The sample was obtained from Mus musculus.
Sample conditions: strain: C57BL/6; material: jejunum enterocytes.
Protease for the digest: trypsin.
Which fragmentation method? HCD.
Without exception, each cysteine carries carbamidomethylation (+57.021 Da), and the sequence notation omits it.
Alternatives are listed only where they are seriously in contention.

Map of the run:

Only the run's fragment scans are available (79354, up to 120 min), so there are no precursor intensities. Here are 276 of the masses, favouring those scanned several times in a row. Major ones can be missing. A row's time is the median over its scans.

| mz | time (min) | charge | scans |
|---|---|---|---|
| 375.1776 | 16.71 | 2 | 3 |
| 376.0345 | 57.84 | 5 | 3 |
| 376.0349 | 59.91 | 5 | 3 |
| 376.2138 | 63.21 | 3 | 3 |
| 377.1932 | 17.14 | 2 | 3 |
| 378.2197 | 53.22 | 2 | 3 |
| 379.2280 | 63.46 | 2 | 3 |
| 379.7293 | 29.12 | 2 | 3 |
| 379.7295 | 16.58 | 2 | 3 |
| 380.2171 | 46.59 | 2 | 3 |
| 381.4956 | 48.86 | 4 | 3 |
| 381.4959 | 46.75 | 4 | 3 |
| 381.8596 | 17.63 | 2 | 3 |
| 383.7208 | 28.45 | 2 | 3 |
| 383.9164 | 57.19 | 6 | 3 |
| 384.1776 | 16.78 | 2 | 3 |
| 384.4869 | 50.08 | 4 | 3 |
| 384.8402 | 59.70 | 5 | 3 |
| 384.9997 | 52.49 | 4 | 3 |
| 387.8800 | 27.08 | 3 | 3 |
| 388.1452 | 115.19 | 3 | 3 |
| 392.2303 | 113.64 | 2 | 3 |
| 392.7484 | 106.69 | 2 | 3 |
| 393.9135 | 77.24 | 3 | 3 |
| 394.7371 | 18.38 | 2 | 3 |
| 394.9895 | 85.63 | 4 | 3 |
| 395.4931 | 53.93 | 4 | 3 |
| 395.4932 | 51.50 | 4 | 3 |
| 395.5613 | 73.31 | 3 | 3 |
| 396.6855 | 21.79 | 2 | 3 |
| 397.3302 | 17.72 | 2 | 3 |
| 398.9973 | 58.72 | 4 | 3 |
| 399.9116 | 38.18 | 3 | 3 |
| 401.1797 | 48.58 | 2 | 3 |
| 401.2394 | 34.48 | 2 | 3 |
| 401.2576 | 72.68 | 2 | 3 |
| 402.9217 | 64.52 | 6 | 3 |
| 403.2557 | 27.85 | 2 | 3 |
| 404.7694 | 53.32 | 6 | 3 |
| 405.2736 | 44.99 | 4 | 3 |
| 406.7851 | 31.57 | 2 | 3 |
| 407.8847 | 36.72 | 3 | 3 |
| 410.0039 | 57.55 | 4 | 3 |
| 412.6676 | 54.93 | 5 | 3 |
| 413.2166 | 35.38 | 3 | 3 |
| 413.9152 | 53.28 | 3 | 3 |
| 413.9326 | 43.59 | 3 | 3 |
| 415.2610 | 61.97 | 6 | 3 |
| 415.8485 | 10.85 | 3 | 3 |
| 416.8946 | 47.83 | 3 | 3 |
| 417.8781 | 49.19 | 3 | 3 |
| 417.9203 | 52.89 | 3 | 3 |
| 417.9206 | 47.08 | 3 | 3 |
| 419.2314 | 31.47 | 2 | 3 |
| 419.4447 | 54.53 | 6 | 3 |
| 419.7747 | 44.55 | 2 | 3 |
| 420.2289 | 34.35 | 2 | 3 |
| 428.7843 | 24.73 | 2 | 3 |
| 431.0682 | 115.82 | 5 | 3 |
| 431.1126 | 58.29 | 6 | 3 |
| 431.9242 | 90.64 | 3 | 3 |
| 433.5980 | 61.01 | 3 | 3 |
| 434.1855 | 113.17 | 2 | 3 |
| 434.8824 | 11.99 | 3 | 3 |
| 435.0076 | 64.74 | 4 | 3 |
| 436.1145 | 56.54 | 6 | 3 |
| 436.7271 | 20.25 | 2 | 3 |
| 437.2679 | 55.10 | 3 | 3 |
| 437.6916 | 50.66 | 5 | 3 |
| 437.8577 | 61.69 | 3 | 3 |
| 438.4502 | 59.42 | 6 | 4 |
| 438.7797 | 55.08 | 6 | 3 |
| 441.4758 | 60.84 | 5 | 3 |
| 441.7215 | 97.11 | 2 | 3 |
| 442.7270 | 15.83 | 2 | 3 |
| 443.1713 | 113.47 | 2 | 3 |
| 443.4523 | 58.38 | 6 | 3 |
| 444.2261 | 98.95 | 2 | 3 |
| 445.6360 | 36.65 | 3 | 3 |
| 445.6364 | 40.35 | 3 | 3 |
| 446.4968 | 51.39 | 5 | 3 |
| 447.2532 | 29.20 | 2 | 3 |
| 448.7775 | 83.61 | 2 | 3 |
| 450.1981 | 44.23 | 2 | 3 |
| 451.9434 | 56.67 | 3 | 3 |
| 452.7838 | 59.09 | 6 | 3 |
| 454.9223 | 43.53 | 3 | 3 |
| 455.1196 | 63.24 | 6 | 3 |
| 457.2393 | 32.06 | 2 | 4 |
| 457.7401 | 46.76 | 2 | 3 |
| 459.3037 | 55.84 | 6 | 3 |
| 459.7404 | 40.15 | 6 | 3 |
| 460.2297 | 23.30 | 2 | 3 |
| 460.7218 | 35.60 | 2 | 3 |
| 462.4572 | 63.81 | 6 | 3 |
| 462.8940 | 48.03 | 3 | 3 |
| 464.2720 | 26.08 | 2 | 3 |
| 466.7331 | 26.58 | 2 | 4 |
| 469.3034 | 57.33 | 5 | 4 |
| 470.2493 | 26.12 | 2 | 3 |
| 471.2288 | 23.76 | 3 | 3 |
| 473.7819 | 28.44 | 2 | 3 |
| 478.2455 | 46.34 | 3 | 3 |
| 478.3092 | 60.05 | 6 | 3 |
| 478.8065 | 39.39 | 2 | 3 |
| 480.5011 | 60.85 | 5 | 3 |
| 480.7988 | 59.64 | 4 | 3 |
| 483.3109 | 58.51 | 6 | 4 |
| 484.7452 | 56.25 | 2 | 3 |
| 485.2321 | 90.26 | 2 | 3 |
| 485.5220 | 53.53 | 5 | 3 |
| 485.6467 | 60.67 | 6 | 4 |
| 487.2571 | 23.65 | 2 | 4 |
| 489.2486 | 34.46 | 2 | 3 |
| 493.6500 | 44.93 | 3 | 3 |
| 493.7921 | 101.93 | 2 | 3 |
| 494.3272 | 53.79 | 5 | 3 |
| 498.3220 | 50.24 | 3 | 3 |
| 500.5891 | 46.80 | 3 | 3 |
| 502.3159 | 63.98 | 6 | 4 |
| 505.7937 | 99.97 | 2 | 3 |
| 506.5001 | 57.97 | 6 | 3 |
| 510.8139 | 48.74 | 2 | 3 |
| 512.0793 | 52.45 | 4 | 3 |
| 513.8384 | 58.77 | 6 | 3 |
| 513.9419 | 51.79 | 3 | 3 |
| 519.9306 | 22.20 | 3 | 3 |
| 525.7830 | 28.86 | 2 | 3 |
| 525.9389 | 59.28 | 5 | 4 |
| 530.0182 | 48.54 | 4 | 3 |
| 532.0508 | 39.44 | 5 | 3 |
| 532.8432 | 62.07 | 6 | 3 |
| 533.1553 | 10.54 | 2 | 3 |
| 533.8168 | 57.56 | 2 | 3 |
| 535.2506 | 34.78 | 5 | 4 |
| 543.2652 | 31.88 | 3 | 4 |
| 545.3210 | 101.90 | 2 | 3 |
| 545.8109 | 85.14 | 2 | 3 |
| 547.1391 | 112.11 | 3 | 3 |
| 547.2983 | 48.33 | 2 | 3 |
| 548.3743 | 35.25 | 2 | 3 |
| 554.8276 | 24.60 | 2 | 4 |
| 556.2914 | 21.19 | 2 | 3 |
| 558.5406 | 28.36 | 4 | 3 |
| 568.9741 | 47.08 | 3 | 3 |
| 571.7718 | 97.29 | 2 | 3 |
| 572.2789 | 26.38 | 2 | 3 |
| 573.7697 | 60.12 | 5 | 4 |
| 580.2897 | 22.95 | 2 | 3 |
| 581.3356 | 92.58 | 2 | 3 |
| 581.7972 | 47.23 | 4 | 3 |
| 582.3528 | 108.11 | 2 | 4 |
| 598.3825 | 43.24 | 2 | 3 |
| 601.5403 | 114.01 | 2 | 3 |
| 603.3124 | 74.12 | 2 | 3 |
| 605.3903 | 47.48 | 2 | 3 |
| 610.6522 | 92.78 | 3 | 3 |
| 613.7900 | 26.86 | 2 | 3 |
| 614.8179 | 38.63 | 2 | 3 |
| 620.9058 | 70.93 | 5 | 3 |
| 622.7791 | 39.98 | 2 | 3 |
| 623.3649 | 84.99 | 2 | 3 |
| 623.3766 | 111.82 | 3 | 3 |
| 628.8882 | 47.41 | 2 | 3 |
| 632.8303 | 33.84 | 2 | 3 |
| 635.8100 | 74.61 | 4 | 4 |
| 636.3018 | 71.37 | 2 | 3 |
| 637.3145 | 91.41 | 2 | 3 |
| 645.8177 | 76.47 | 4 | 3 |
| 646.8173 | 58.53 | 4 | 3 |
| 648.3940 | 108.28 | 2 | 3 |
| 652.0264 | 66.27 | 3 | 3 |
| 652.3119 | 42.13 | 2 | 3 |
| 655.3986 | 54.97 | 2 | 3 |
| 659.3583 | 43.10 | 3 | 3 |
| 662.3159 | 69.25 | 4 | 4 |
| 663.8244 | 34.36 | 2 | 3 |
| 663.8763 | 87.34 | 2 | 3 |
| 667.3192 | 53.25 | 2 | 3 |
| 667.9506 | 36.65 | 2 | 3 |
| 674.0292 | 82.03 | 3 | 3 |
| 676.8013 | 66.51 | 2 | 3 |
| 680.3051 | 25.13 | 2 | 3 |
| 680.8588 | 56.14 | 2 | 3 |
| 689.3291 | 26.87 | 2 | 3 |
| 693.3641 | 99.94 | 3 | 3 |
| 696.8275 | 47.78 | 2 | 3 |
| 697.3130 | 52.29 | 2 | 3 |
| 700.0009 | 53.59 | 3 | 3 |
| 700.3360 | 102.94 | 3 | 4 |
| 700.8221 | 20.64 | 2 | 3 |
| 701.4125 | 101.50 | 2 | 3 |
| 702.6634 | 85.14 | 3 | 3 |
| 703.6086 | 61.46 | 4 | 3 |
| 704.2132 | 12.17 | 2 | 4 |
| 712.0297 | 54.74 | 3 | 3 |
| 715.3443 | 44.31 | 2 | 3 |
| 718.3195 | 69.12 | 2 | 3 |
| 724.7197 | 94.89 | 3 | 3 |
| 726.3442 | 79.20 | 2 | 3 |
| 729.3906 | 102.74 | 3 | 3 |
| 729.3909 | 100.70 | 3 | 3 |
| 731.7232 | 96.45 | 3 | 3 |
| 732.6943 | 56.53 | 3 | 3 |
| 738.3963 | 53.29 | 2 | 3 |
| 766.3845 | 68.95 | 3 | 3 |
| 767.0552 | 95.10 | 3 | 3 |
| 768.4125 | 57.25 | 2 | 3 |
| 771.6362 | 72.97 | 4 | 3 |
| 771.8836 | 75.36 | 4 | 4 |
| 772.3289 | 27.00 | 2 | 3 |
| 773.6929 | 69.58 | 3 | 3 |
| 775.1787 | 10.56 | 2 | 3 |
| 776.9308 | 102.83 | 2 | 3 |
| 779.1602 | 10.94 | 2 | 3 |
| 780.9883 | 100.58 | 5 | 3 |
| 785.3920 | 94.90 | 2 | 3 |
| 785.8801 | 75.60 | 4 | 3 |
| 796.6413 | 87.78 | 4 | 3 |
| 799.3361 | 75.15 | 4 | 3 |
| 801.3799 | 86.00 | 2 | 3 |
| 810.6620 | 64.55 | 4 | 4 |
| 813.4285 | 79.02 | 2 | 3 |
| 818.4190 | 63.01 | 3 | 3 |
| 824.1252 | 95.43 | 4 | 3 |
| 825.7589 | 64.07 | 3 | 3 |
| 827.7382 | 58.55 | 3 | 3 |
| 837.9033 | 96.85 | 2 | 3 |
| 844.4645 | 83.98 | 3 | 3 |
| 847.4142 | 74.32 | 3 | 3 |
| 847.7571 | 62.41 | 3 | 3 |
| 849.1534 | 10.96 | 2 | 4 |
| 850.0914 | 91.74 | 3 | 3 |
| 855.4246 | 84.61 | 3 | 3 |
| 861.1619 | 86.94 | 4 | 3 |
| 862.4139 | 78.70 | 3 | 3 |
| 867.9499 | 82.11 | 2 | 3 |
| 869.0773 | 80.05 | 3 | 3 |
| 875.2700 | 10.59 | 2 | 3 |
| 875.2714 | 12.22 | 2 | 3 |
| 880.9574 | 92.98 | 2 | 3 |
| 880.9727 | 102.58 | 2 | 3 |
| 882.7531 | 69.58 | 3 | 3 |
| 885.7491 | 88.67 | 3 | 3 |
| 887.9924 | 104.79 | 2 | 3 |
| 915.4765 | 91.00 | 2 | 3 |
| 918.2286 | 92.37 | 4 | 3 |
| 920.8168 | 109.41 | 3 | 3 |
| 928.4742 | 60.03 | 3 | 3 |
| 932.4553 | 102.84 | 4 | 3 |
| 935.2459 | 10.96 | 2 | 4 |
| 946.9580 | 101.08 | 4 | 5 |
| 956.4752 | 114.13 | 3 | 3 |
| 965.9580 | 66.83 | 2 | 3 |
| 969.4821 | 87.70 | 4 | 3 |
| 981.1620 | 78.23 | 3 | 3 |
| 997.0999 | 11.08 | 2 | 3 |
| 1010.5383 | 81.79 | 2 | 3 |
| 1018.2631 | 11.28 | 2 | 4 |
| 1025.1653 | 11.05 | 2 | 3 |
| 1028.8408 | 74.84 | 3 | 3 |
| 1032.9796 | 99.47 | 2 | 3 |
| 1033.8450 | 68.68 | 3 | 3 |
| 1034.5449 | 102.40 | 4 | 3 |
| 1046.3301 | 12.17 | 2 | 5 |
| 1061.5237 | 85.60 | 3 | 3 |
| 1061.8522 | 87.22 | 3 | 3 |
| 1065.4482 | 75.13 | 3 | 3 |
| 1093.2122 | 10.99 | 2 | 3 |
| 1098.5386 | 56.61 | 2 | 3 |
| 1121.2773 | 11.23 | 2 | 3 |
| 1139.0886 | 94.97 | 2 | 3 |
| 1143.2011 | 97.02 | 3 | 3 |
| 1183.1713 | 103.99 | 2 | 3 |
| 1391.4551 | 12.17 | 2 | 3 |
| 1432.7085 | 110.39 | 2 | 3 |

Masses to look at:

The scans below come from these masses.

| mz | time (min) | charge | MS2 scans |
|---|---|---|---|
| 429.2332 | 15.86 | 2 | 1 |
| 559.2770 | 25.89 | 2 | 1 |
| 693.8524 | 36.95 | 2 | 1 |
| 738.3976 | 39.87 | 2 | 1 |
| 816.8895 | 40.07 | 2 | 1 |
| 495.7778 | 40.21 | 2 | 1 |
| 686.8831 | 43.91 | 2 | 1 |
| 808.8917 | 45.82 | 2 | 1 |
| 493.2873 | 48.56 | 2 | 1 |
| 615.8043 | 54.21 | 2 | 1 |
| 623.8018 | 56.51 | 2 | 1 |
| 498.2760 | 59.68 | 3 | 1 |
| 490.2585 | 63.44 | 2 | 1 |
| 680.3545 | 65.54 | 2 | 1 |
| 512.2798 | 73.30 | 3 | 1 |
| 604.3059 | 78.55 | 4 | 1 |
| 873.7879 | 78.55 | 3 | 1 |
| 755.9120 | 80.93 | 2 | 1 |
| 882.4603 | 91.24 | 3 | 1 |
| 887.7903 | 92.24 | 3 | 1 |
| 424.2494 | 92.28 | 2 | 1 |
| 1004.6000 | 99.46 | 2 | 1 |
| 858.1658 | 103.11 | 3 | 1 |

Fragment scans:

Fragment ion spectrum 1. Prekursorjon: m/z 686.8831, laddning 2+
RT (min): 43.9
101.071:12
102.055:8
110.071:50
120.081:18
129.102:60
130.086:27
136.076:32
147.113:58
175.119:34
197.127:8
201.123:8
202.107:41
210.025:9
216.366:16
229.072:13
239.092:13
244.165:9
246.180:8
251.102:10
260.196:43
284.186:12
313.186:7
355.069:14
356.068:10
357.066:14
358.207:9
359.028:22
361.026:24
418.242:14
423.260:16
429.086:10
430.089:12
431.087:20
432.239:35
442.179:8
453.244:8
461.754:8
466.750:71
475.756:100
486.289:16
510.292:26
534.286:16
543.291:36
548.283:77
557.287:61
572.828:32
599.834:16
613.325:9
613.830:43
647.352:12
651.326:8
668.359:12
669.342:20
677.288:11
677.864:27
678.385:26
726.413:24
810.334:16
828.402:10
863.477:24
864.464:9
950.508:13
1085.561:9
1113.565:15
Peptide: IDREVLHSYLK (0.99)
Fragment annotation:
- immonium E, 102.06
- immonium H, 110.07
- y1-H2O, 129.10
- y1-NH3, 130.09
- immonium Y, 136.08
- y1, 147.11
- a2, 201.12
- int(SY), 251.10
- y2, 260.20
- y3, 423.26
- b7++, 432.24
- b8-H2O++, 466.75
- b8++, 475.76
- y4, 510.29
- b9-H2O++, 548.28
- b9++, 557.29
- y9++, 572.83
- b5, 613.33
- b10++, 613.83
- y5, 647.35
- b6, 726.41
- b7, 863.48
- b8, 950.51
- b9, 1113.57

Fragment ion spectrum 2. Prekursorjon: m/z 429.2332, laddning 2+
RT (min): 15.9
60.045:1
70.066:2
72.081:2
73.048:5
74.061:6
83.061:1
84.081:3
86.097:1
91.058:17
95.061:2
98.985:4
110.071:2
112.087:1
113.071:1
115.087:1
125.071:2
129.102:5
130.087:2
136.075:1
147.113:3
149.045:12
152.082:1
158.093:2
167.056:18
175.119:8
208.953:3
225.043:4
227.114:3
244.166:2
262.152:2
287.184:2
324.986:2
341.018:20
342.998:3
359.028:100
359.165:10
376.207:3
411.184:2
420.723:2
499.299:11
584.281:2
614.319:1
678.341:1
Peptide: SRDPGAVR (0.99)
Fragment annotation:
- a1, 60.05
- immonium P, 70.07
- immonium V, 72.08
- immonium R-NH3, 112.09
- y1-NH3, 158.09
- y1, 175.12
- b2-NH3, 227.11
- b3, 359.17
- prec-NH3++, 420.72
- y5, 499.30
- b6, 584.28
- y6, 614.32

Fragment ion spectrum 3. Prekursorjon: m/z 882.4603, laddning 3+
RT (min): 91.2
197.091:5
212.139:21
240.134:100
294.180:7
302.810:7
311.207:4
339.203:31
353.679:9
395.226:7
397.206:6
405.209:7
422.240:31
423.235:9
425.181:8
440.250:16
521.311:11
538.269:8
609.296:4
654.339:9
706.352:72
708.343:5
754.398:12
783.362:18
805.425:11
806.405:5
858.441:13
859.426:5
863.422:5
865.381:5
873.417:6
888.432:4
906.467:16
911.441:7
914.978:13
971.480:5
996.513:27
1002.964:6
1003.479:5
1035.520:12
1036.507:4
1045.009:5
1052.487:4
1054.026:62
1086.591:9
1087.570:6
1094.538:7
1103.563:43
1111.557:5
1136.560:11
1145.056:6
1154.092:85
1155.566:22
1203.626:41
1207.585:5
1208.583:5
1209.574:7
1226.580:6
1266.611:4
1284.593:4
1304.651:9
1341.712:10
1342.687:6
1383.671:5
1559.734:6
Peptide: (+26.02)-VNVTVDYIRPASPATETVPAFSER (0.85)
Fragment annotation:
- a2, 212.14
- b2, 240.13
- a3, 311.21
- b3, 339.20
- y6++, 353.68
- b4-H2O, 422.24
- b4, 440.25
- b5-H2O, 521.31
- y4, 538.27
- y5, 609.30
- b6, 654.34
- y6, 706.35
- y7, 805.43
- y16++, 858.44
- y8, 906.47
- y17++, 914.98
- y18++, 996.51
- y9, 1035.52
- y19-H2O++, 1045.01
- y19++, 1054.03
- b9, 1086.59
- y20++, 1103.56
- y10, 1136.56
- y21++, 1154.09
- y22++, 1203.63
- y11, 1207.59
- y11 iso1, 1208.58
- y12, 1304.65
- b12, 1341.71

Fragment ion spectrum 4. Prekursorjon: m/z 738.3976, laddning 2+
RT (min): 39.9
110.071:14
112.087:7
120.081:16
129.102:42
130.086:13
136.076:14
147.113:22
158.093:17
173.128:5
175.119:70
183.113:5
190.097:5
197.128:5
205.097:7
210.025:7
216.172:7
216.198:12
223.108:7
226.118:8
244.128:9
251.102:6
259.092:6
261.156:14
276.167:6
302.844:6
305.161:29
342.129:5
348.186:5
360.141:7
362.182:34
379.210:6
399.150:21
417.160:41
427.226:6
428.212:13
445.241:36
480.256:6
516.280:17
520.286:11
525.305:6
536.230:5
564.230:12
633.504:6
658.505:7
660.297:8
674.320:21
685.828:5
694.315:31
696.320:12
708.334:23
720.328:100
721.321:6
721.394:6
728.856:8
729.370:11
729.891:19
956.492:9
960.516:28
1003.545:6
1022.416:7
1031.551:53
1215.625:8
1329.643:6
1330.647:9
Peptide: SYLRPITEAPSNK (0.99)
Fragment annotation:
- immonium R-NH3, 112.09
- y1-H2O, 129.10
- y1-NH3, 130.09
- immonium Y, 136.08
- y1, 147.11
- a2, 223.11
- y2-NH3, 244.13
- b2, 251.10
- y2, 261.16
- y3, 348.19
- y4-H2O, 427.23
- y4-NH3, 428.21
- y4, 445.24
- y5, 516.28
- b4, 520.29
- prec-NH3++, 729.89
- y9, 956.49
- b8, 960.52
- b9, 1031.55
- b11, 1215.63

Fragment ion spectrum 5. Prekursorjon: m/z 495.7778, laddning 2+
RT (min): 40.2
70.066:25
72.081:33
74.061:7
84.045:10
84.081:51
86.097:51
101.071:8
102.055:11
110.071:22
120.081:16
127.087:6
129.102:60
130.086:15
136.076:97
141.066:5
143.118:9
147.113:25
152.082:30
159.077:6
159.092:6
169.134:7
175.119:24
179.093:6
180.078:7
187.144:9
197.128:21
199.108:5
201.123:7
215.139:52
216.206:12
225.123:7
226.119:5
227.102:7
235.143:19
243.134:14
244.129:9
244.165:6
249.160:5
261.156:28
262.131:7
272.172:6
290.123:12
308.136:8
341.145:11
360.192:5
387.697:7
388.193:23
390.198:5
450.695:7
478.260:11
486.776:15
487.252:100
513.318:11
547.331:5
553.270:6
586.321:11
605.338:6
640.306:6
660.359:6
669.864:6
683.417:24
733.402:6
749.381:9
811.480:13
Peptide: (+42.01)-HQAVQLPR (0.45)
Fragment annotation:
- immonium P, 70.07
- immonium V, 72.08
- immonium Q-NH3, 84.05
- immonium L/I, 86.10
- immonium Q, 101.07
- immonium H, 110.07
- a1, 152.08
- y1, 175.12
- b1, 180.08
- y2, 272.17
- b2-H2O, 290.12
- b2, 308.14
- b6++, 360.19
- prec-H2O++, 486.78
- y4, 513.32
- y6, 683.42
- y7, 811.48

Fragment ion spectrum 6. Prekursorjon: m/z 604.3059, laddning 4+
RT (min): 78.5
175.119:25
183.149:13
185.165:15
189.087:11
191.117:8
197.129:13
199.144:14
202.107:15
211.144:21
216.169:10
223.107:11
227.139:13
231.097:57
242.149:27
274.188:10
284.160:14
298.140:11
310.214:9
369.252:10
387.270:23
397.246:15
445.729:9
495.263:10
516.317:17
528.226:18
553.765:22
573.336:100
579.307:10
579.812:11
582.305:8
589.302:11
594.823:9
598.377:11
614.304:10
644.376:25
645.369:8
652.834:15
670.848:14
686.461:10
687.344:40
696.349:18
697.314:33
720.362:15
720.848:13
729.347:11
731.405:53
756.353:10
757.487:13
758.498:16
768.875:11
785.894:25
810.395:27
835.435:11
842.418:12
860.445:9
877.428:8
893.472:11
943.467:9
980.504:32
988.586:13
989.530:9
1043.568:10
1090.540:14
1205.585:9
Peptide: DTPLEHHLYVVSYESAGEIVR (0.99)
Fragment annotation:
- y1, 175.12
- a2, 189.09
- y2, 274.19
- y3, 387.27
- y4, 516.32
- b9++, 553.77
- y5, 573.34
- int(PLEHH), 614.30
- y6, 644.38
- b11++, 652.83
- b12-H2O++, 687.34
- b12++, 696.35
- y7, 731.41
- b13-H2O++, 768.88
- b14++, 842.42
- y8, 860.45
- b8, 943.47
- y19-H2O++, 1090.54
- b10, 1205.59

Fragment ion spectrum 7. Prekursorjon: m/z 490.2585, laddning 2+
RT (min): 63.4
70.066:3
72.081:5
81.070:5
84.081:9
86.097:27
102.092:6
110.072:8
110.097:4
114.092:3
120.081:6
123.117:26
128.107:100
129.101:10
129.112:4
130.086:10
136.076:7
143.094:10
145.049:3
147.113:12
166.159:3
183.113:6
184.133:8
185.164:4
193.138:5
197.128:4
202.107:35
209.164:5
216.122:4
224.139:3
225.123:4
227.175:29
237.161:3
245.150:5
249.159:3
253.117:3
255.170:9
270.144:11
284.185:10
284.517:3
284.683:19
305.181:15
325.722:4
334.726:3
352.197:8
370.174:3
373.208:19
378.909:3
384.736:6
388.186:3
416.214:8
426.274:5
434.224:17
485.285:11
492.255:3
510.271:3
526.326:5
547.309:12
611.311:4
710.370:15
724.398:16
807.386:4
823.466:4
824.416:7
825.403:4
Peptide: (+42.01)-LNYIEGTK (0.85)
Fragment annotation:
- immonium K-NH3, 84.08
- immonium L/I, 86.10
- a1, 128.11
- y1-H2O, 129.10
- a1 iso1, 129.11
- y1-NH3, 130.09
- immonium Y, 136.08
- y1, 147.11
- b2-NH3, 253.12
- b2, 270.14
- y3, 305.18
- y4-H2O, 416.21
- y4, 434.22
- y5, 547.31
- y6, 710.37
- y7-NH3, 807.39
- y7, 824.42

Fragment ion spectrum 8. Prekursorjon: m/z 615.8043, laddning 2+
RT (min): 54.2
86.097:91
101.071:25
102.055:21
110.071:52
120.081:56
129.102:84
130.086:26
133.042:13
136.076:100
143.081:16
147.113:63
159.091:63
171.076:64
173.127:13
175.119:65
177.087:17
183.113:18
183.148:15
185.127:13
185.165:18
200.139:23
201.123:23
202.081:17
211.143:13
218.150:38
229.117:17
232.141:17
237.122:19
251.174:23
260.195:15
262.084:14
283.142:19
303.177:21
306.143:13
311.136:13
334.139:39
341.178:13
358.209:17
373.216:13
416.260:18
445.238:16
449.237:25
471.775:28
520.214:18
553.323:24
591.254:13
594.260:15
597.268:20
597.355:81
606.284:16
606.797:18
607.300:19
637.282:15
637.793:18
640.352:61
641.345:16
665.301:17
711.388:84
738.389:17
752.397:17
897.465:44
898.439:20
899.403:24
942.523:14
Peptide: (+26.02)-SGYWASHLAGR (0.85)
Fragment annotation:
- immonium L/I, 86.10
- immonium H, 110.07
- immonium Y, 136.08
- a2, 143.08
- immonium W, 159.09
- b2, 171.08
- y1, 175.12
- int(LA), 185.13
- y2, 232.14
- y3, 303.18
- a3, 306.14
- b3, 334.14
- y4, 416.26
- y8++, 449.24
- b4, 520.21
- y5, 553.32
- b5, 591.25
- prec-H2O++, 606.80
- prec-H2O++ iso1, 607.30
- y6, 640.35
- y7, 711.39
- y8, 897.47

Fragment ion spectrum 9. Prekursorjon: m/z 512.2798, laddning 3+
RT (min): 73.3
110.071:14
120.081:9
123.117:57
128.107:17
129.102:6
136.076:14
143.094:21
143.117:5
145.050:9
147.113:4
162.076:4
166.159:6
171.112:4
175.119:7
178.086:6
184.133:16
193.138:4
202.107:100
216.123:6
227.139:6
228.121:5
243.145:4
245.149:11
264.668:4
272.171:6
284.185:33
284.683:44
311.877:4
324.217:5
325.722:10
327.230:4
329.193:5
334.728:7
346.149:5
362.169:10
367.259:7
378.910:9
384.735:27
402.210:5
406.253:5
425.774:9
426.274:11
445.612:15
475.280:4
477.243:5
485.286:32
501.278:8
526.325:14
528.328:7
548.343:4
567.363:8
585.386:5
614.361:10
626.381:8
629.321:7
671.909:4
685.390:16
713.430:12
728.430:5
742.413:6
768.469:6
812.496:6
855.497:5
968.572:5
Peptide: (+42.01)-LDDTVHVVIATPGR (0.35)
Fragment annotation:
- immonium H, 110.07
- a1, 128.11
- y1, 175.12
- y3, 329.19
- b6++, 362.17
- y9++, 475.28
- y5, 501.28
- y6, 614.36
- y7, 713.43
- y8, 812.50

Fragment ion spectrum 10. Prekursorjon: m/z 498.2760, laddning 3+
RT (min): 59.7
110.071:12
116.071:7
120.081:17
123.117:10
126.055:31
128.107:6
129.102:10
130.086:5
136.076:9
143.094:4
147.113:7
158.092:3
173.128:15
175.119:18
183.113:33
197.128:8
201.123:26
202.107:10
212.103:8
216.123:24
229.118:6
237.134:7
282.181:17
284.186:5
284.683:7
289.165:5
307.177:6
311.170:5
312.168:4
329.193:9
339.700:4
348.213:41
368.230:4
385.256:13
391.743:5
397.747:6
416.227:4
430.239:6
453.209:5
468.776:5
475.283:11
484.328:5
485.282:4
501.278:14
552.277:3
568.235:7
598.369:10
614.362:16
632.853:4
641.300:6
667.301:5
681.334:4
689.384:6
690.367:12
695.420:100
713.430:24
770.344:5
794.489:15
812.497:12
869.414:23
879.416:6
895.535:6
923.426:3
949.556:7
Peptide: LDDTVHVVIATPGR (0.99)
Fragment annotation:
- immonium H, 110.07
- y1-NH3, 158.09
- y1, 175.12
- a2, 201.12
- b2, 229.12
- int(VH), 237.13
- y3-NH3, 312.17
- y3, 329.19
- y7-H2O++, 348.21
- y8-H2O++, 397.75
- y4, 430.24
- int(DTVH), 453.21
- y9++, 475.28
- y5, 501.28
- y6, 614.36
- y12++, 632.85
- y13++, 690.37
- y7-H2O, 695.42
- y7, 713.43
- y8-H2O, 794.49
- y8, 812.50
- y9, 949.56

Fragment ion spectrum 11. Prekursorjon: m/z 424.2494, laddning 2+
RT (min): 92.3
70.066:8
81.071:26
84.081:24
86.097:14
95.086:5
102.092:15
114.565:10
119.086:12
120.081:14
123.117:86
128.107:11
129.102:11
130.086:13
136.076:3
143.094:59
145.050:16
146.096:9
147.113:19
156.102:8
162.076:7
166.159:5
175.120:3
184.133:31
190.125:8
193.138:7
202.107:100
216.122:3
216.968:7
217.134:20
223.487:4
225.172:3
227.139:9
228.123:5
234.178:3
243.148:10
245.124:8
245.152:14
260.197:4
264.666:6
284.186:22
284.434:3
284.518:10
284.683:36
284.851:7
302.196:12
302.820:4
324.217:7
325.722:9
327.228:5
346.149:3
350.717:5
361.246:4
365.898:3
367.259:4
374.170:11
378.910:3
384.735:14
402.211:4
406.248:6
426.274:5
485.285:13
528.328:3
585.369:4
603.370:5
Peptide: (+26.02)-FAELTLK (0.65)
Fragment annotation:
- immonium K-NH3, 84.08
- immonium L/I, 86.10
- immonium F, 120.08
- y1-H2O, 129.10
- y1-NH3, 130.09
- a1, 146.10
- y1, 147.11
- a2, 217.13
- b2, 245.12
- y2, 260.20
- y3, 361.25
- b3, 374.17
- y5-H2O, 585.37
- y5, 603.37

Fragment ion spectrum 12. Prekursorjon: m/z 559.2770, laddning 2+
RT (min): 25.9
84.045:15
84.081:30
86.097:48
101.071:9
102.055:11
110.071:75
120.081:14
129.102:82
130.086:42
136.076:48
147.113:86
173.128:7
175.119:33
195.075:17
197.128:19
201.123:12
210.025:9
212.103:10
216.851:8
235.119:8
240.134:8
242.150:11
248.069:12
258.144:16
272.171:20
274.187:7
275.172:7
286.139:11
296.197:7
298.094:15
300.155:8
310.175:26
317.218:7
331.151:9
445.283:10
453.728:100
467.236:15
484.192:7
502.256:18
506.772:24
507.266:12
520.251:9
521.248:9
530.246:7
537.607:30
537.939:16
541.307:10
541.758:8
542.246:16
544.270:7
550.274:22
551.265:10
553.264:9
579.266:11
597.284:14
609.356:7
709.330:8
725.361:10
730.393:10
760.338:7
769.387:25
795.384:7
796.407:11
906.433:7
Peptide: NPHCVSLYK (0.99)
Fragment annotation:
- immonium K-NH3, 84.08
- immonium L/I, 86.10
- immonium H, 110.07
- y1-H2O, 129.10
- y1-NH3, 130.09
- immonium Y, 136.08
- y1, 147.11
- int(SL-CO), 173.13
- b2-NH3, 195.08
- int(SL), 201.12
- b2, 212.10
- int(PH), 235.12
- int(HC), 298.09
- y2, 310.18
- b3-H2O, 331.15
- y7++, 453.73
- y8++, 502.26
- prec-H2O++, 550.27
- y5, 609.36
- y6, 769.39

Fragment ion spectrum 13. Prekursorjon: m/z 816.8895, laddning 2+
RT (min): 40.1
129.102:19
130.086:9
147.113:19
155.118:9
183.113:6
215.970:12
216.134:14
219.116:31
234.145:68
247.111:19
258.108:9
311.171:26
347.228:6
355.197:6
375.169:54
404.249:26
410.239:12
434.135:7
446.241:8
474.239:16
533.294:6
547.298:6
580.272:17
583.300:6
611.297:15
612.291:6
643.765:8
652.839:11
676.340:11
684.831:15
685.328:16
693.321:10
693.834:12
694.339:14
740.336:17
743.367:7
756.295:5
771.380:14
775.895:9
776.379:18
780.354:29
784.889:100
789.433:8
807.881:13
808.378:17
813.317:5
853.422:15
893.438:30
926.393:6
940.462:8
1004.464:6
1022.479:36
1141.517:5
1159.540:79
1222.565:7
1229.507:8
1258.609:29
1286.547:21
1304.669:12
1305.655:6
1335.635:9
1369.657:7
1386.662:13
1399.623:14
Peptide: M(+15.99)VQVHELSCEGISK (0.99)
Fragment annotation:
- y1-H2O, 129.10
- y1-NH3, 130.09
- y1, 147.11
- b2-CH4SO, 183.11
- y2-H2O, 216.13
- a2, 219.12
- y2, 234.15
- b2, 247.11
- b3-CH4SO, 311.17
- y3, 347.23
- b3, 375.17
- y4, 404.25
- b4-CH4SO, 410.24
- int(SCEG), 434.14
- a4, 446.24
- b4, 474.24
- y5, 533.29
- b5-CH4SO, 547.30
- y10++, 580.27
- a5, 583.30
- b5, 611.30
- b6-CH4SO, 676.34
- y12-H2O++, 684.83
- y12-NH3++, 685.33
- y6, 693.32
- y12++, 693.83
- y12++ iso1, 694.34
- b6, 740.34
- y13++, 743.37
- y7, 780.35
- prec-CH4SO++, 784.89
- prec-H2O++, 807.88
- prec-NH3++, 808.38
- b7, 853.42
- y8, 893.44
- b8, 940.46
- y9-H2O, 1004.46
- y9, 1022.48
- y10-H2O, 1141.52
- y10, 1159.54
- y11, 1258.61
- b11, 1286.55
- b12-CH4SO, 1335.64
- y12, 1386.66
- b12, 1399.62

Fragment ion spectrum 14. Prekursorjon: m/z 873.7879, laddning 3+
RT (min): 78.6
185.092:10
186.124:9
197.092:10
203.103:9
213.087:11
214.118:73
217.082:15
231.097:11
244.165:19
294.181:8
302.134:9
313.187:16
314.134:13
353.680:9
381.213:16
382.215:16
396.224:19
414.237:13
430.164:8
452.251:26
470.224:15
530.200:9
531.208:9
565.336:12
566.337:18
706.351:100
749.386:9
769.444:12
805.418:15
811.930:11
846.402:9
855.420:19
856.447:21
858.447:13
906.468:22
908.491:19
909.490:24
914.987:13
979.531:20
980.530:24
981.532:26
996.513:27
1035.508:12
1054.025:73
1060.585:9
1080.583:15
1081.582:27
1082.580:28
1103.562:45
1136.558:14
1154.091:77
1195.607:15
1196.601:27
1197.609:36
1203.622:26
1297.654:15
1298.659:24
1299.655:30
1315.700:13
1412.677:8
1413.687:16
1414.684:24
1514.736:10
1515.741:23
Relative to scan 3, the neutral mass is about 26.02 Da lighter. Shared peaks include scan 3's y10, y16++, y17++, y18++, y19++, y20++, y21++ and y22++. Shifted by that mass: that scan's b2 to 214.12, b3 to 313.19, b4 to 414.24, b9 to 1060.59, b12 to 1315.70.
Peptide: VNVTVDYIRPASPATETVPAFSER (0.99)
Fragment annotation:
- int(SP), 185.09
- a2, 186.12
- b2-NH3, 197.09
- int(TE-CO), 203.10
- int(TE-H2O), 213.09
- b2, 214.12
- int(SE), 217.08
- int(TE), 231.10
- int(ATE), 302.13
- b3, 313.19
- y6++, 353.68
- b4-H2O, 396.22
- b4, 414.24
- y6, 706.35
- y7, 805.42
- y16++, 858.45
- y8, 906.47
- y17++, 914.99
- y18++, 996.51
- y9, 1035.51
- y19++, 1054.03
- b9, 1060.59
- y20++, 1103.56
- y10, 1136.56
- y21++, 1154.09
- y22++, 1203.62
- b12-NH3, 1298.66
- b12-NH3 iso1, 1299.66
- b12, 1315.70

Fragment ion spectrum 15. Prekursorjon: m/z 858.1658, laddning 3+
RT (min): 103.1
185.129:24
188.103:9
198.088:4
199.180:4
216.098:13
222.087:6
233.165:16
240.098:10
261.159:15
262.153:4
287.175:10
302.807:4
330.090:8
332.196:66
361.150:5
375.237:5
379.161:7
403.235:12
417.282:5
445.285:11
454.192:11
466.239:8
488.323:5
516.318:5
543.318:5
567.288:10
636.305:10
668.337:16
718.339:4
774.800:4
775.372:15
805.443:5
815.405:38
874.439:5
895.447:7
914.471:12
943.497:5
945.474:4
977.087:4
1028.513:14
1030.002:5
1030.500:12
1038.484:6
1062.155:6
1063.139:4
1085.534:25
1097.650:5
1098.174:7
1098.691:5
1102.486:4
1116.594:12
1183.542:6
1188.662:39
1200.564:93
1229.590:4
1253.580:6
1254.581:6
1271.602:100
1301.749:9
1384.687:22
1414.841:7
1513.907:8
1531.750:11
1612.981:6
Peptide: NTYAGLQLVVVILPGKTPVYAEVK (0.90)
Fragment annotation:
- a2, 188.10
- b2-H2O, 198.09
- b2, 216.10
- b3-H2O, 361.15
- b3, 379.16
- y7, 805.44
- b9-NH3, 943.50
- y18++, 977.09
- y20++, 1062.16
- y21++, 1097.65
- y11, 1188.66
- y12, 1301.75
- y13, 1414.84
- y14, 1513.91
- y15, 1612.98

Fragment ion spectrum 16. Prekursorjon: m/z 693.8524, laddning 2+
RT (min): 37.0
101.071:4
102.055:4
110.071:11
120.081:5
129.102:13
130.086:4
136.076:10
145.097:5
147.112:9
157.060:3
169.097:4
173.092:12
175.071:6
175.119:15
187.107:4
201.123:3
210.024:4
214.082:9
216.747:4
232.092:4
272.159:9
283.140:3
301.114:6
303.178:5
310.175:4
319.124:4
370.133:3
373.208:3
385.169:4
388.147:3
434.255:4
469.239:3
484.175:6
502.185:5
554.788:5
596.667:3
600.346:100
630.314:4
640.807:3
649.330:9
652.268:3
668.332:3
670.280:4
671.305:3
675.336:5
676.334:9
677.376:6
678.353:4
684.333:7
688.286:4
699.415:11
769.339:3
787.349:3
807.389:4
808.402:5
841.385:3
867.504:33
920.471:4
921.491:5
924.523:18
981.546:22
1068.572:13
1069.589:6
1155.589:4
Peptide: SSGSSGGPAVPTVQR (0.99)
Fragment annotation:
- immonium Q, 101.07
- b2-H2O, 157.06
- int(PA), 169.10
- b2, 175.07
- y1, 175.12
- int(TV), 201.12
- b3-H2O, 214.08
- b3, 232.09
- int(GGPA), 283.14
- b4-H2O, 301.11
- y2, 303.18
- b4, 319.12
- b5-H2O, 388.15
- y8++, 434.26
- b7-H2O, 502.19
- y5, 600.35
- b9-H2O, 670.28
- b9, 688.29
- y6, 699.42
- b10-H2O, 769.34
- b10, 787.35
- y8, 867.50
- y9, 924.52
- y10, 981.55
- y11, 1068.57

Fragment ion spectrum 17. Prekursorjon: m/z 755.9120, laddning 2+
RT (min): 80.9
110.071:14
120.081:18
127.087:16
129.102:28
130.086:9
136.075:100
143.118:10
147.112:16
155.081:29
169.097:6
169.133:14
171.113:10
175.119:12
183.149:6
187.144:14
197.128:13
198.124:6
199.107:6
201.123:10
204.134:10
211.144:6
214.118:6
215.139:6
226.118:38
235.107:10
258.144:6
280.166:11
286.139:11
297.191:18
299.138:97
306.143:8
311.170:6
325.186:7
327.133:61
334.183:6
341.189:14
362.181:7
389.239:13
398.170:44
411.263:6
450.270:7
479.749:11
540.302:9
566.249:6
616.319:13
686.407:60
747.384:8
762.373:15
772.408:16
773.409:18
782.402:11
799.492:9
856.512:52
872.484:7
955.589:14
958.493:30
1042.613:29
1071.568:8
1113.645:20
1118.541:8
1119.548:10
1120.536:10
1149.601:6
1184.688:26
Peptide: YYAASVGLPTVLEK (0.99)
Fragment annotation:
- y1-H2O, 129.10
- y1-NH3, 130.09
- immonium Y, 136.08
- int(GL-CO), 143.12
- y1, 147.11
- int(GL), 171.11
- int(LP-CO), 183.15
- int(PT), 199.11
- int(TV), 201.12
- int(LP), 211.14
- int(YA), 235.11
- y2-H2O, 258.14
- a2, 299.14
- int(YAA), 306.14
- b2, 327.13
- y3, 389.24
- b3, 398.17
- int(PTVLE), 540.30
- y6, 686.41
- y7, 799.49
- y8, 856.51
- y9, 955.59
- y10, 1042.61
- y11, 1113.65
- y12, 1184.69

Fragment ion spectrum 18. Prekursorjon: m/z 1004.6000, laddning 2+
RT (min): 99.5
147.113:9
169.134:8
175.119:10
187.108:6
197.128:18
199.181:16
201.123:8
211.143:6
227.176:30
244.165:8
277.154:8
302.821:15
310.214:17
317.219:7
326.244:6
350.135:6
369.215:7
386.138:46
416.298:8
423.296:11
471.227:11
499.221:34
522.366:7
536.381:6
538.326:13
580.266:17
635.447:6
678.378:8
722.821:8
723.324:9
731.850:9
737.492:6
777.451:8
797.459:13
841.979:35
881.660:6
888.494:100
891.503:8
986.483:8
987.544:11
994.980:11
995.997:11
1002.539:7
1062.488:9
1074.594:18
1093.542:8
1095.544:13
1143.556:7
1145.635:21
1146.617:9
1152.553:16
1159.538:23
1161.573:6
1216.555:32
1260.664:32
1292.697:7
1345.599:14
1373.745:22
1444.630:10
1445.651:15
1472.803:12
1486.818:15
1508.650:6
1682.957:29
Peptide: LIVPVLLDASVPPYDKIR (0.99)
Fragment annotation:
- int(VP-CO), 169.13
- y1, 175.12
- int(SV), 187.11
- int(VP), 197.13
- a2, 199.18
- b2, 227.18
- int(IVP), 310.21
- b3, 326.24
- y3, 416.30
- b4, 423.30
- b5, 522.37
- int(PVLLD), 538.33
- b6, 635.45
- y12-H2O++, 678.38
- y15++, 841.98
- y7, 888.49
- y16++, 891.50
- y9, 1074.59
- y10, 1145.64
- y11, 1260.66
- y12, 1373.75
- y13, 1486.82
- y15, 1682.96

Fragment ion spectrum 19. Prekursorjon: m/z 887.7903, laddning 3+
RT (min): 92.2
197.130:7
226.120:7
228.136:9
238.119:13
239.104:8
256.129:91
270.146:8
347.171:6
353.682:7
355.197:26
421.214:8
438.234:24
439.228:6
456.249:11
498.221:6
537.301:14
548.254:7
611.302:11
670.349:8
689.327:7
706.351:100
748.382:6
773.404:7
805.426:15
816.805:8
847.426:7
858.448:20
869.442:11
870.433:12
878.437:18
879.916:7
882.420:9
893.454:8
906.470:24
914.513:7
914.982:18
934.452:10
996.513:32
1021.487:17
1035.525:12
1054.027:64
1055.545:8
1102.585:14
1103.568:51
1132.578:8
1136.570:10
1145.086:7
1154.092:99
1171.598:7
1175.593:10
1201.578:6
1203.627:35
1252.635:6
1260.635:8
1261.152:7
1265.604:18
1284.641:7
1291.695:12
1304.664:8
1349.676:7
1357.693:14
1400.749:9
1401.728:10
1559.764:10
Compared with scan 14, this peptide measures about 42.01 Da heavier. The peaks in common include that scan's y10, y16++, y17++, y18++, y19++, y20++, y21++ and y22++. Moved by the same mass: that scan's b2 to 256.13, b3 to 355.20, b4 to 456.25, b9 to 1102.59, b12 to 1357.69.
Peptide: (+42.01)-VNVTVDYIRPASPATETVPAFSER (0.70)
Fragment annotation:
- int(VP), 197.13
- a2, 228.14
- b2-H2O, 238.12
- b2-NH3, 239.10
- b2, 256.13
- int(PAT), 270.15
- y6++, 353.68
- b3, 355.20
- b4-H2O, 438.23
- b4, 456.25
- b5-H2O, 537.30
- b6, 670.35
- y6-NH3, 689.33
- y6, 706.35
- y7, 805.43
- y16++, 858.45
- b16-H2O++, 869.44
- b16++, 878.44
- y8, 906.47
- y17++, 914.98
- y18++, 996.51
- y9, 1035.53
- y19++, 1054.03
- b9, 1102.59
- y20++, 1103.57
- y10, 1136.57
- y21-H2O++, 1145.09
- y21++, 1154.09
- y22++, 1203.63
- y23++, 1260.64
- y12, 1304.66
- b12, 1357.69
- y15, 1559.76

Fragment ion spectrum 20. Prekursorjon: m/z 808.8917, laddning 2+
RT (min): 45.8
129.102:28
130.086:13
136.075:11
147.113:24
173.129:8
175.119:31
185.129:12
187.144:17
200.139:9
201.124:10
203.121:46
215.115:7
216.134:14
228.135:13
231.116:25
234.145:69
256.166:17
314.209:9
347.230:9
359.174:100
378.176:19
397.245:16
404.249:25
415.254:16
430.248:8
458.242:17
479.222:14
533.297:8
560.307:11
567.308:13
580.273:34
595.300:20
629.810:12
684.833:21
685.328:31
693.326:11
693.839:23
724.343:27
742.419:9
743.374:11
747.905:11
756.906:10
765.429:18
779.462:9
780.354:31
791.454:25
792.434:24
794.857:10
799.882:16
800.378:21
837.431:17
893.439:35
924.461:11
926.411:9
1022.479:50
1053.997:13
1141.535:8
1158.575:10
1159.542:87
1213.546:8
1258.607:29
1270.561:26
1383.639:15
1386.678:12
Against scan 13, the neutral mass is about 16.00 Da lighter. The peaks in common include that scan's y8, y9, y10, y10++, y11, y12, y12++ and y13++. Moved by the same mass: scan 13's b2 to 231.12, b3 to 359.17, b4 to 458.24, b5 to 595.30, b6 to 724.34.
Peptide: MVQVHELSCEGISK (0.99)
Fragment annotation:
- y1-H2O, 129.10
- y1-NH3, 130.09
- y1, 147.11
- int(LS-CO), 173.13
- int(VQ-CO), 200.14
- int(LS), 201.12
- a2, 203.12
- y2-H2O, 216.13
- int(VQ), 228.14
- b2, 231.12
- y2, 234.15
- y3, 347.23
- b3, 359.17
- y4, 404.25
- a4, 430.25
- b4, 458.24
- y5, 533.30
- a5, 567.31
- y10++, 580.27
- b5, 595.30
- y11++, 629.81
- y12-H2O++, 684.83
- y12-NH3++, 685.33
- y6, 693.33
- y12++, 693.84
- b6, 724.34
- y13++, 743.37
- y7, 780.35
- prec-H2O++, 799.88
- prec-NH3++, 800.38
- b7, 837.43
- y8, 893.44
- b8, 924.46
- y9, 1022.48
- y10-H2O, 1141.54
- y10, 1159.54
- b10, 1213.55
- y11, 1258.61
- b11, 1270.56
- b12, 1383.64
- y12, 1386.68

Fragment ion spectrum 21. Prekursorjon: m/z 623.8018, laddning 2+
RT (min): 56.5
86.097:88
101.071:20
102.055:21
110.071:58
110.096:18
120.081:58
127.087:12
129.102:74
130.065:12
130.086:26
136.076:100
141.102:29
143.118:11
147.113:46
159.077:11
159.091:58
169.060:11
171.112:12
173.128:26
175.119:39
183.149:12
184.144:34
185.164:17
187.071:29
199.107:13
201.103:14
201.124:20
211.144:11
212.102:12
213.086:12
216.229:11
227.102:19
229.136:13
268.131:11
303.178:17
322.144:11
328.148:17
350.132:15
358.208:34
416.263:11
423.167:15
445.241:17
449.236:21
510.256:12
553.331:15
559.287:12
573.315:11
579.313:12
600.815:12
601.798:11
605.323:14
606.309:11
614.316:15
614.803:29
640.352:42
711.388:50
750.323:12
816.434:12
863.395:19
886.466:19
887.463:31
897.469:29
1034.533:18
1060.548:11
Relative to scan 8, this peptide measures about 15.99 Da heavier. The peaks in common include scan 8's y1, y3, y4, y5, y6, y7, y8 and y8++. Moved by the same mass: that scan's b2 to 187.07, b3 to 350.13.
Peptide: (+42.01)-SGYWASHLAGR (0.80)
Fragment annotation:
- immonium L/I, 86.10
- a1, 102.06
- immonium H, 110.07
- immonium Y, 136.08
- a2, 159.08
- immonium W, 159.09
- b2-H2O, 169.06
- y1, 175.12
- b2, 187.07
- y3, 303.18
- a3, 322.14
- b3, 350.13
- y4, 416.26
- y8++, 449.24
- y5, 553.33
- y10++, 559.29
- prec-H2O++, 614.80
- y6, 640.35
- y7, 711.39
- y8, 897.47
- y9, 1060.55

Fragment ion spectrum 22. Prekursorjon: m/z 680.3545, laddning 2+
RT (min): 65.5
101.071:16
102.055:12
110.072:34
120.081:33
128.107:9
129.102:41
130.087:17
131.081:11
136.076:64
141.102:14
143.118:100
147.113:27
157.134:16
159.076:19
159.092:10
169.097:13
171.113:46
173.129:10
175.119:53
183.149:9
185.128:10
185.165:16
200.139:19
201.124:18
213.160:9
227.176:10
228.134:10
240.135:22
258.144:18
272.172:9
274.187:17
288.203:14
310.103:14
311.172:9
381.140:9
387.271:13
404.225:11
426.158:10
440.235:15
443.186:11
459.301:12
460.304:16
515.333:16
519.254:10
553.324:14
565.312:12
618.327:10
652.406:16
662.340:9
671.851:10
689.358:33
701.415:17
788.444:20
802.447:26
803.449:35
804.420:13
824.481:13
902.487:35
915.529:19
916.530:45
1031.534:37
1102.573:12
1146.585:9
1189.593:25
Peptide: GISAENSWQIVR (0.99)
Fragment annotation:
- immonium Q, 101.07
- immonium E, 102.06
- a2, 143.12
- immonium W, 159.09
- b2, 171.11
- y1, 175.12
- b3-H2O, 240.14
- b3, 258.14
- y2, 274.19
- b4-H2O, 311.17
- y3, 387.27
- y4, 515.33
- prec-NH3++, 671.85
- y5, 701.42
- y6, 788.44
- y7, 902.49
- y8, 1031.53
- y9, 1102.57
- y10, 1189.59

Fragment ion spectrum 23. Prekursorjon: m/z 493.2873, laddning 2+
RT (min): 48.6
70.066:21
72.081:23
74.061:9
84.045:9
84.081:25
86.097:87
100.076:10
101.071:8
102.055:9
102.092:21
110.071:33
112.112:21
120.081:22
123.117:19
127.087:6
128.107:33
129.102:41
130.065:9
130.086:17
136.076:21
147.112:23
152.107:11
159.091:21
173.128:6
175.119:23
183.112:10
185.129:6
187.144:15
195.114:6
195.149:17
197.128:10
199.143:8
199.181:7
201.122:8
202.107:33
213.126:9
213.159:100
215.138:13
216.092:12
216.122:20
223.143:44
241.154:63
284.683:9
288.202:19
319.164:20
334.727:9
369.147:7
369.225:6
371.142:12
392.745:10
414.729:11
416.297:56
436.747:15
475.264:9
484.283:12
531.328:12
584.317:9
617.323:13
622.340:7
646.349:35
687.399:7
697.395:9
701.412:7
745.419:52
Peptide: (+26.02)-LTVDDIRK (0.70)
Fragment annotation:
- immonium V, 72.08
- immonium T, 74.06
- immonium K-NH3, 84.08
- immonium L/I, 86.10
- a1, 112.11
- y1-H2O, 129.10
- y1-NH3, 130.09
- y1, 147.11
- int(TV-CO), 173.13
- int(TV-H2O), 183.11
- int(TV), 201.12
- a2, 213.16
- b2-H2O, 223.14
- b2, 241.15
- y7-H2O++, 414.73
- y3, 416.30
- prec-H2O++, 484.28
- y4, 531.33
- y5, 646.35
- y6, 745.42

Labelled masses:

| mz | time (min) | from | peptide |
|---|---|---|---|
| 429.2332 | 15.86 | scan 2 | SRDPGAVR |
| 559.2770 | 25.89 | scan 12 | NPHCVSLYK |
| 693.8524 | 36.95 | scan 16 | SSGSSGGPAVPTVQR |
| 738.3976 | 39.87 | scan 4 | SYLRPITEAPSNK |
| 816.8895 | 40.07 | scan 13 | M(+15.99)VQVHELSCEGISK |
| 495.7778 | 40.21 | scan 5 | (+42.01)-HQAVQLPR (only a guess) |
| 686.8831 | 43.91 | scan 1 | IDREVLHSYLK |
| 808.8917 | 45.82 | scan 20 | MVQVHELSCEGISK |
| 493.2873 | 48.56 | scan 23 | (+26.02)-LTVDDIRK (uncertain) |
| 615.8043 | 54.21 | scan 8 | (+26.02)-SGYWASHLAGR |
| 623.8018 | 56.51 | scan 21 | (+42.01)-SGYWASHLAGR (uncertain) |
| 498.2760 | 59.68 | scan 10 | LDDTVHVVIATPGR |
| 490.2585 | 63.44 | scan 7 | (+42.01)-LNYIEGTK |
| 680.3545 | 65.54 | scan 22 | GISAENSWQIVR |
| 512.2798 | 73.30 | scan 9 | (+42.01)-LDDTVHVVIATPGR (only a guess) |
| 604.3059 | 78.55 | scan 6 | DTPLEHHLYVVSYESAGEIVR |
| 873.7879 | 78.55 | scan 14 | VNVTVDYIRPASPATETVPAFSER |
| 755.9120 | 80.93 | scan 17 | YYAASVGLPTVLEK |
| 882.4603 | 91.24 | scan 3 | (+26.02)-VNVTVDYIRPASPATETVPAFSER |
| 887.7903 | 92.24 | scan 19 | (+42.01)-VNVTVDYIRPASPATETVPAFSER (uncertain) |
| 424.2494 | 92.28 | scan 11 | (+26.02)-FAELTLK (uncertain) |
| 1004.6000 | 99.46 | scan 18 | LIVPVLLDASVPPYDKIR |
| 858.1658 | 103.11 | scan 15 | NTYAGLQLVVVILPGKTPVYAEVK |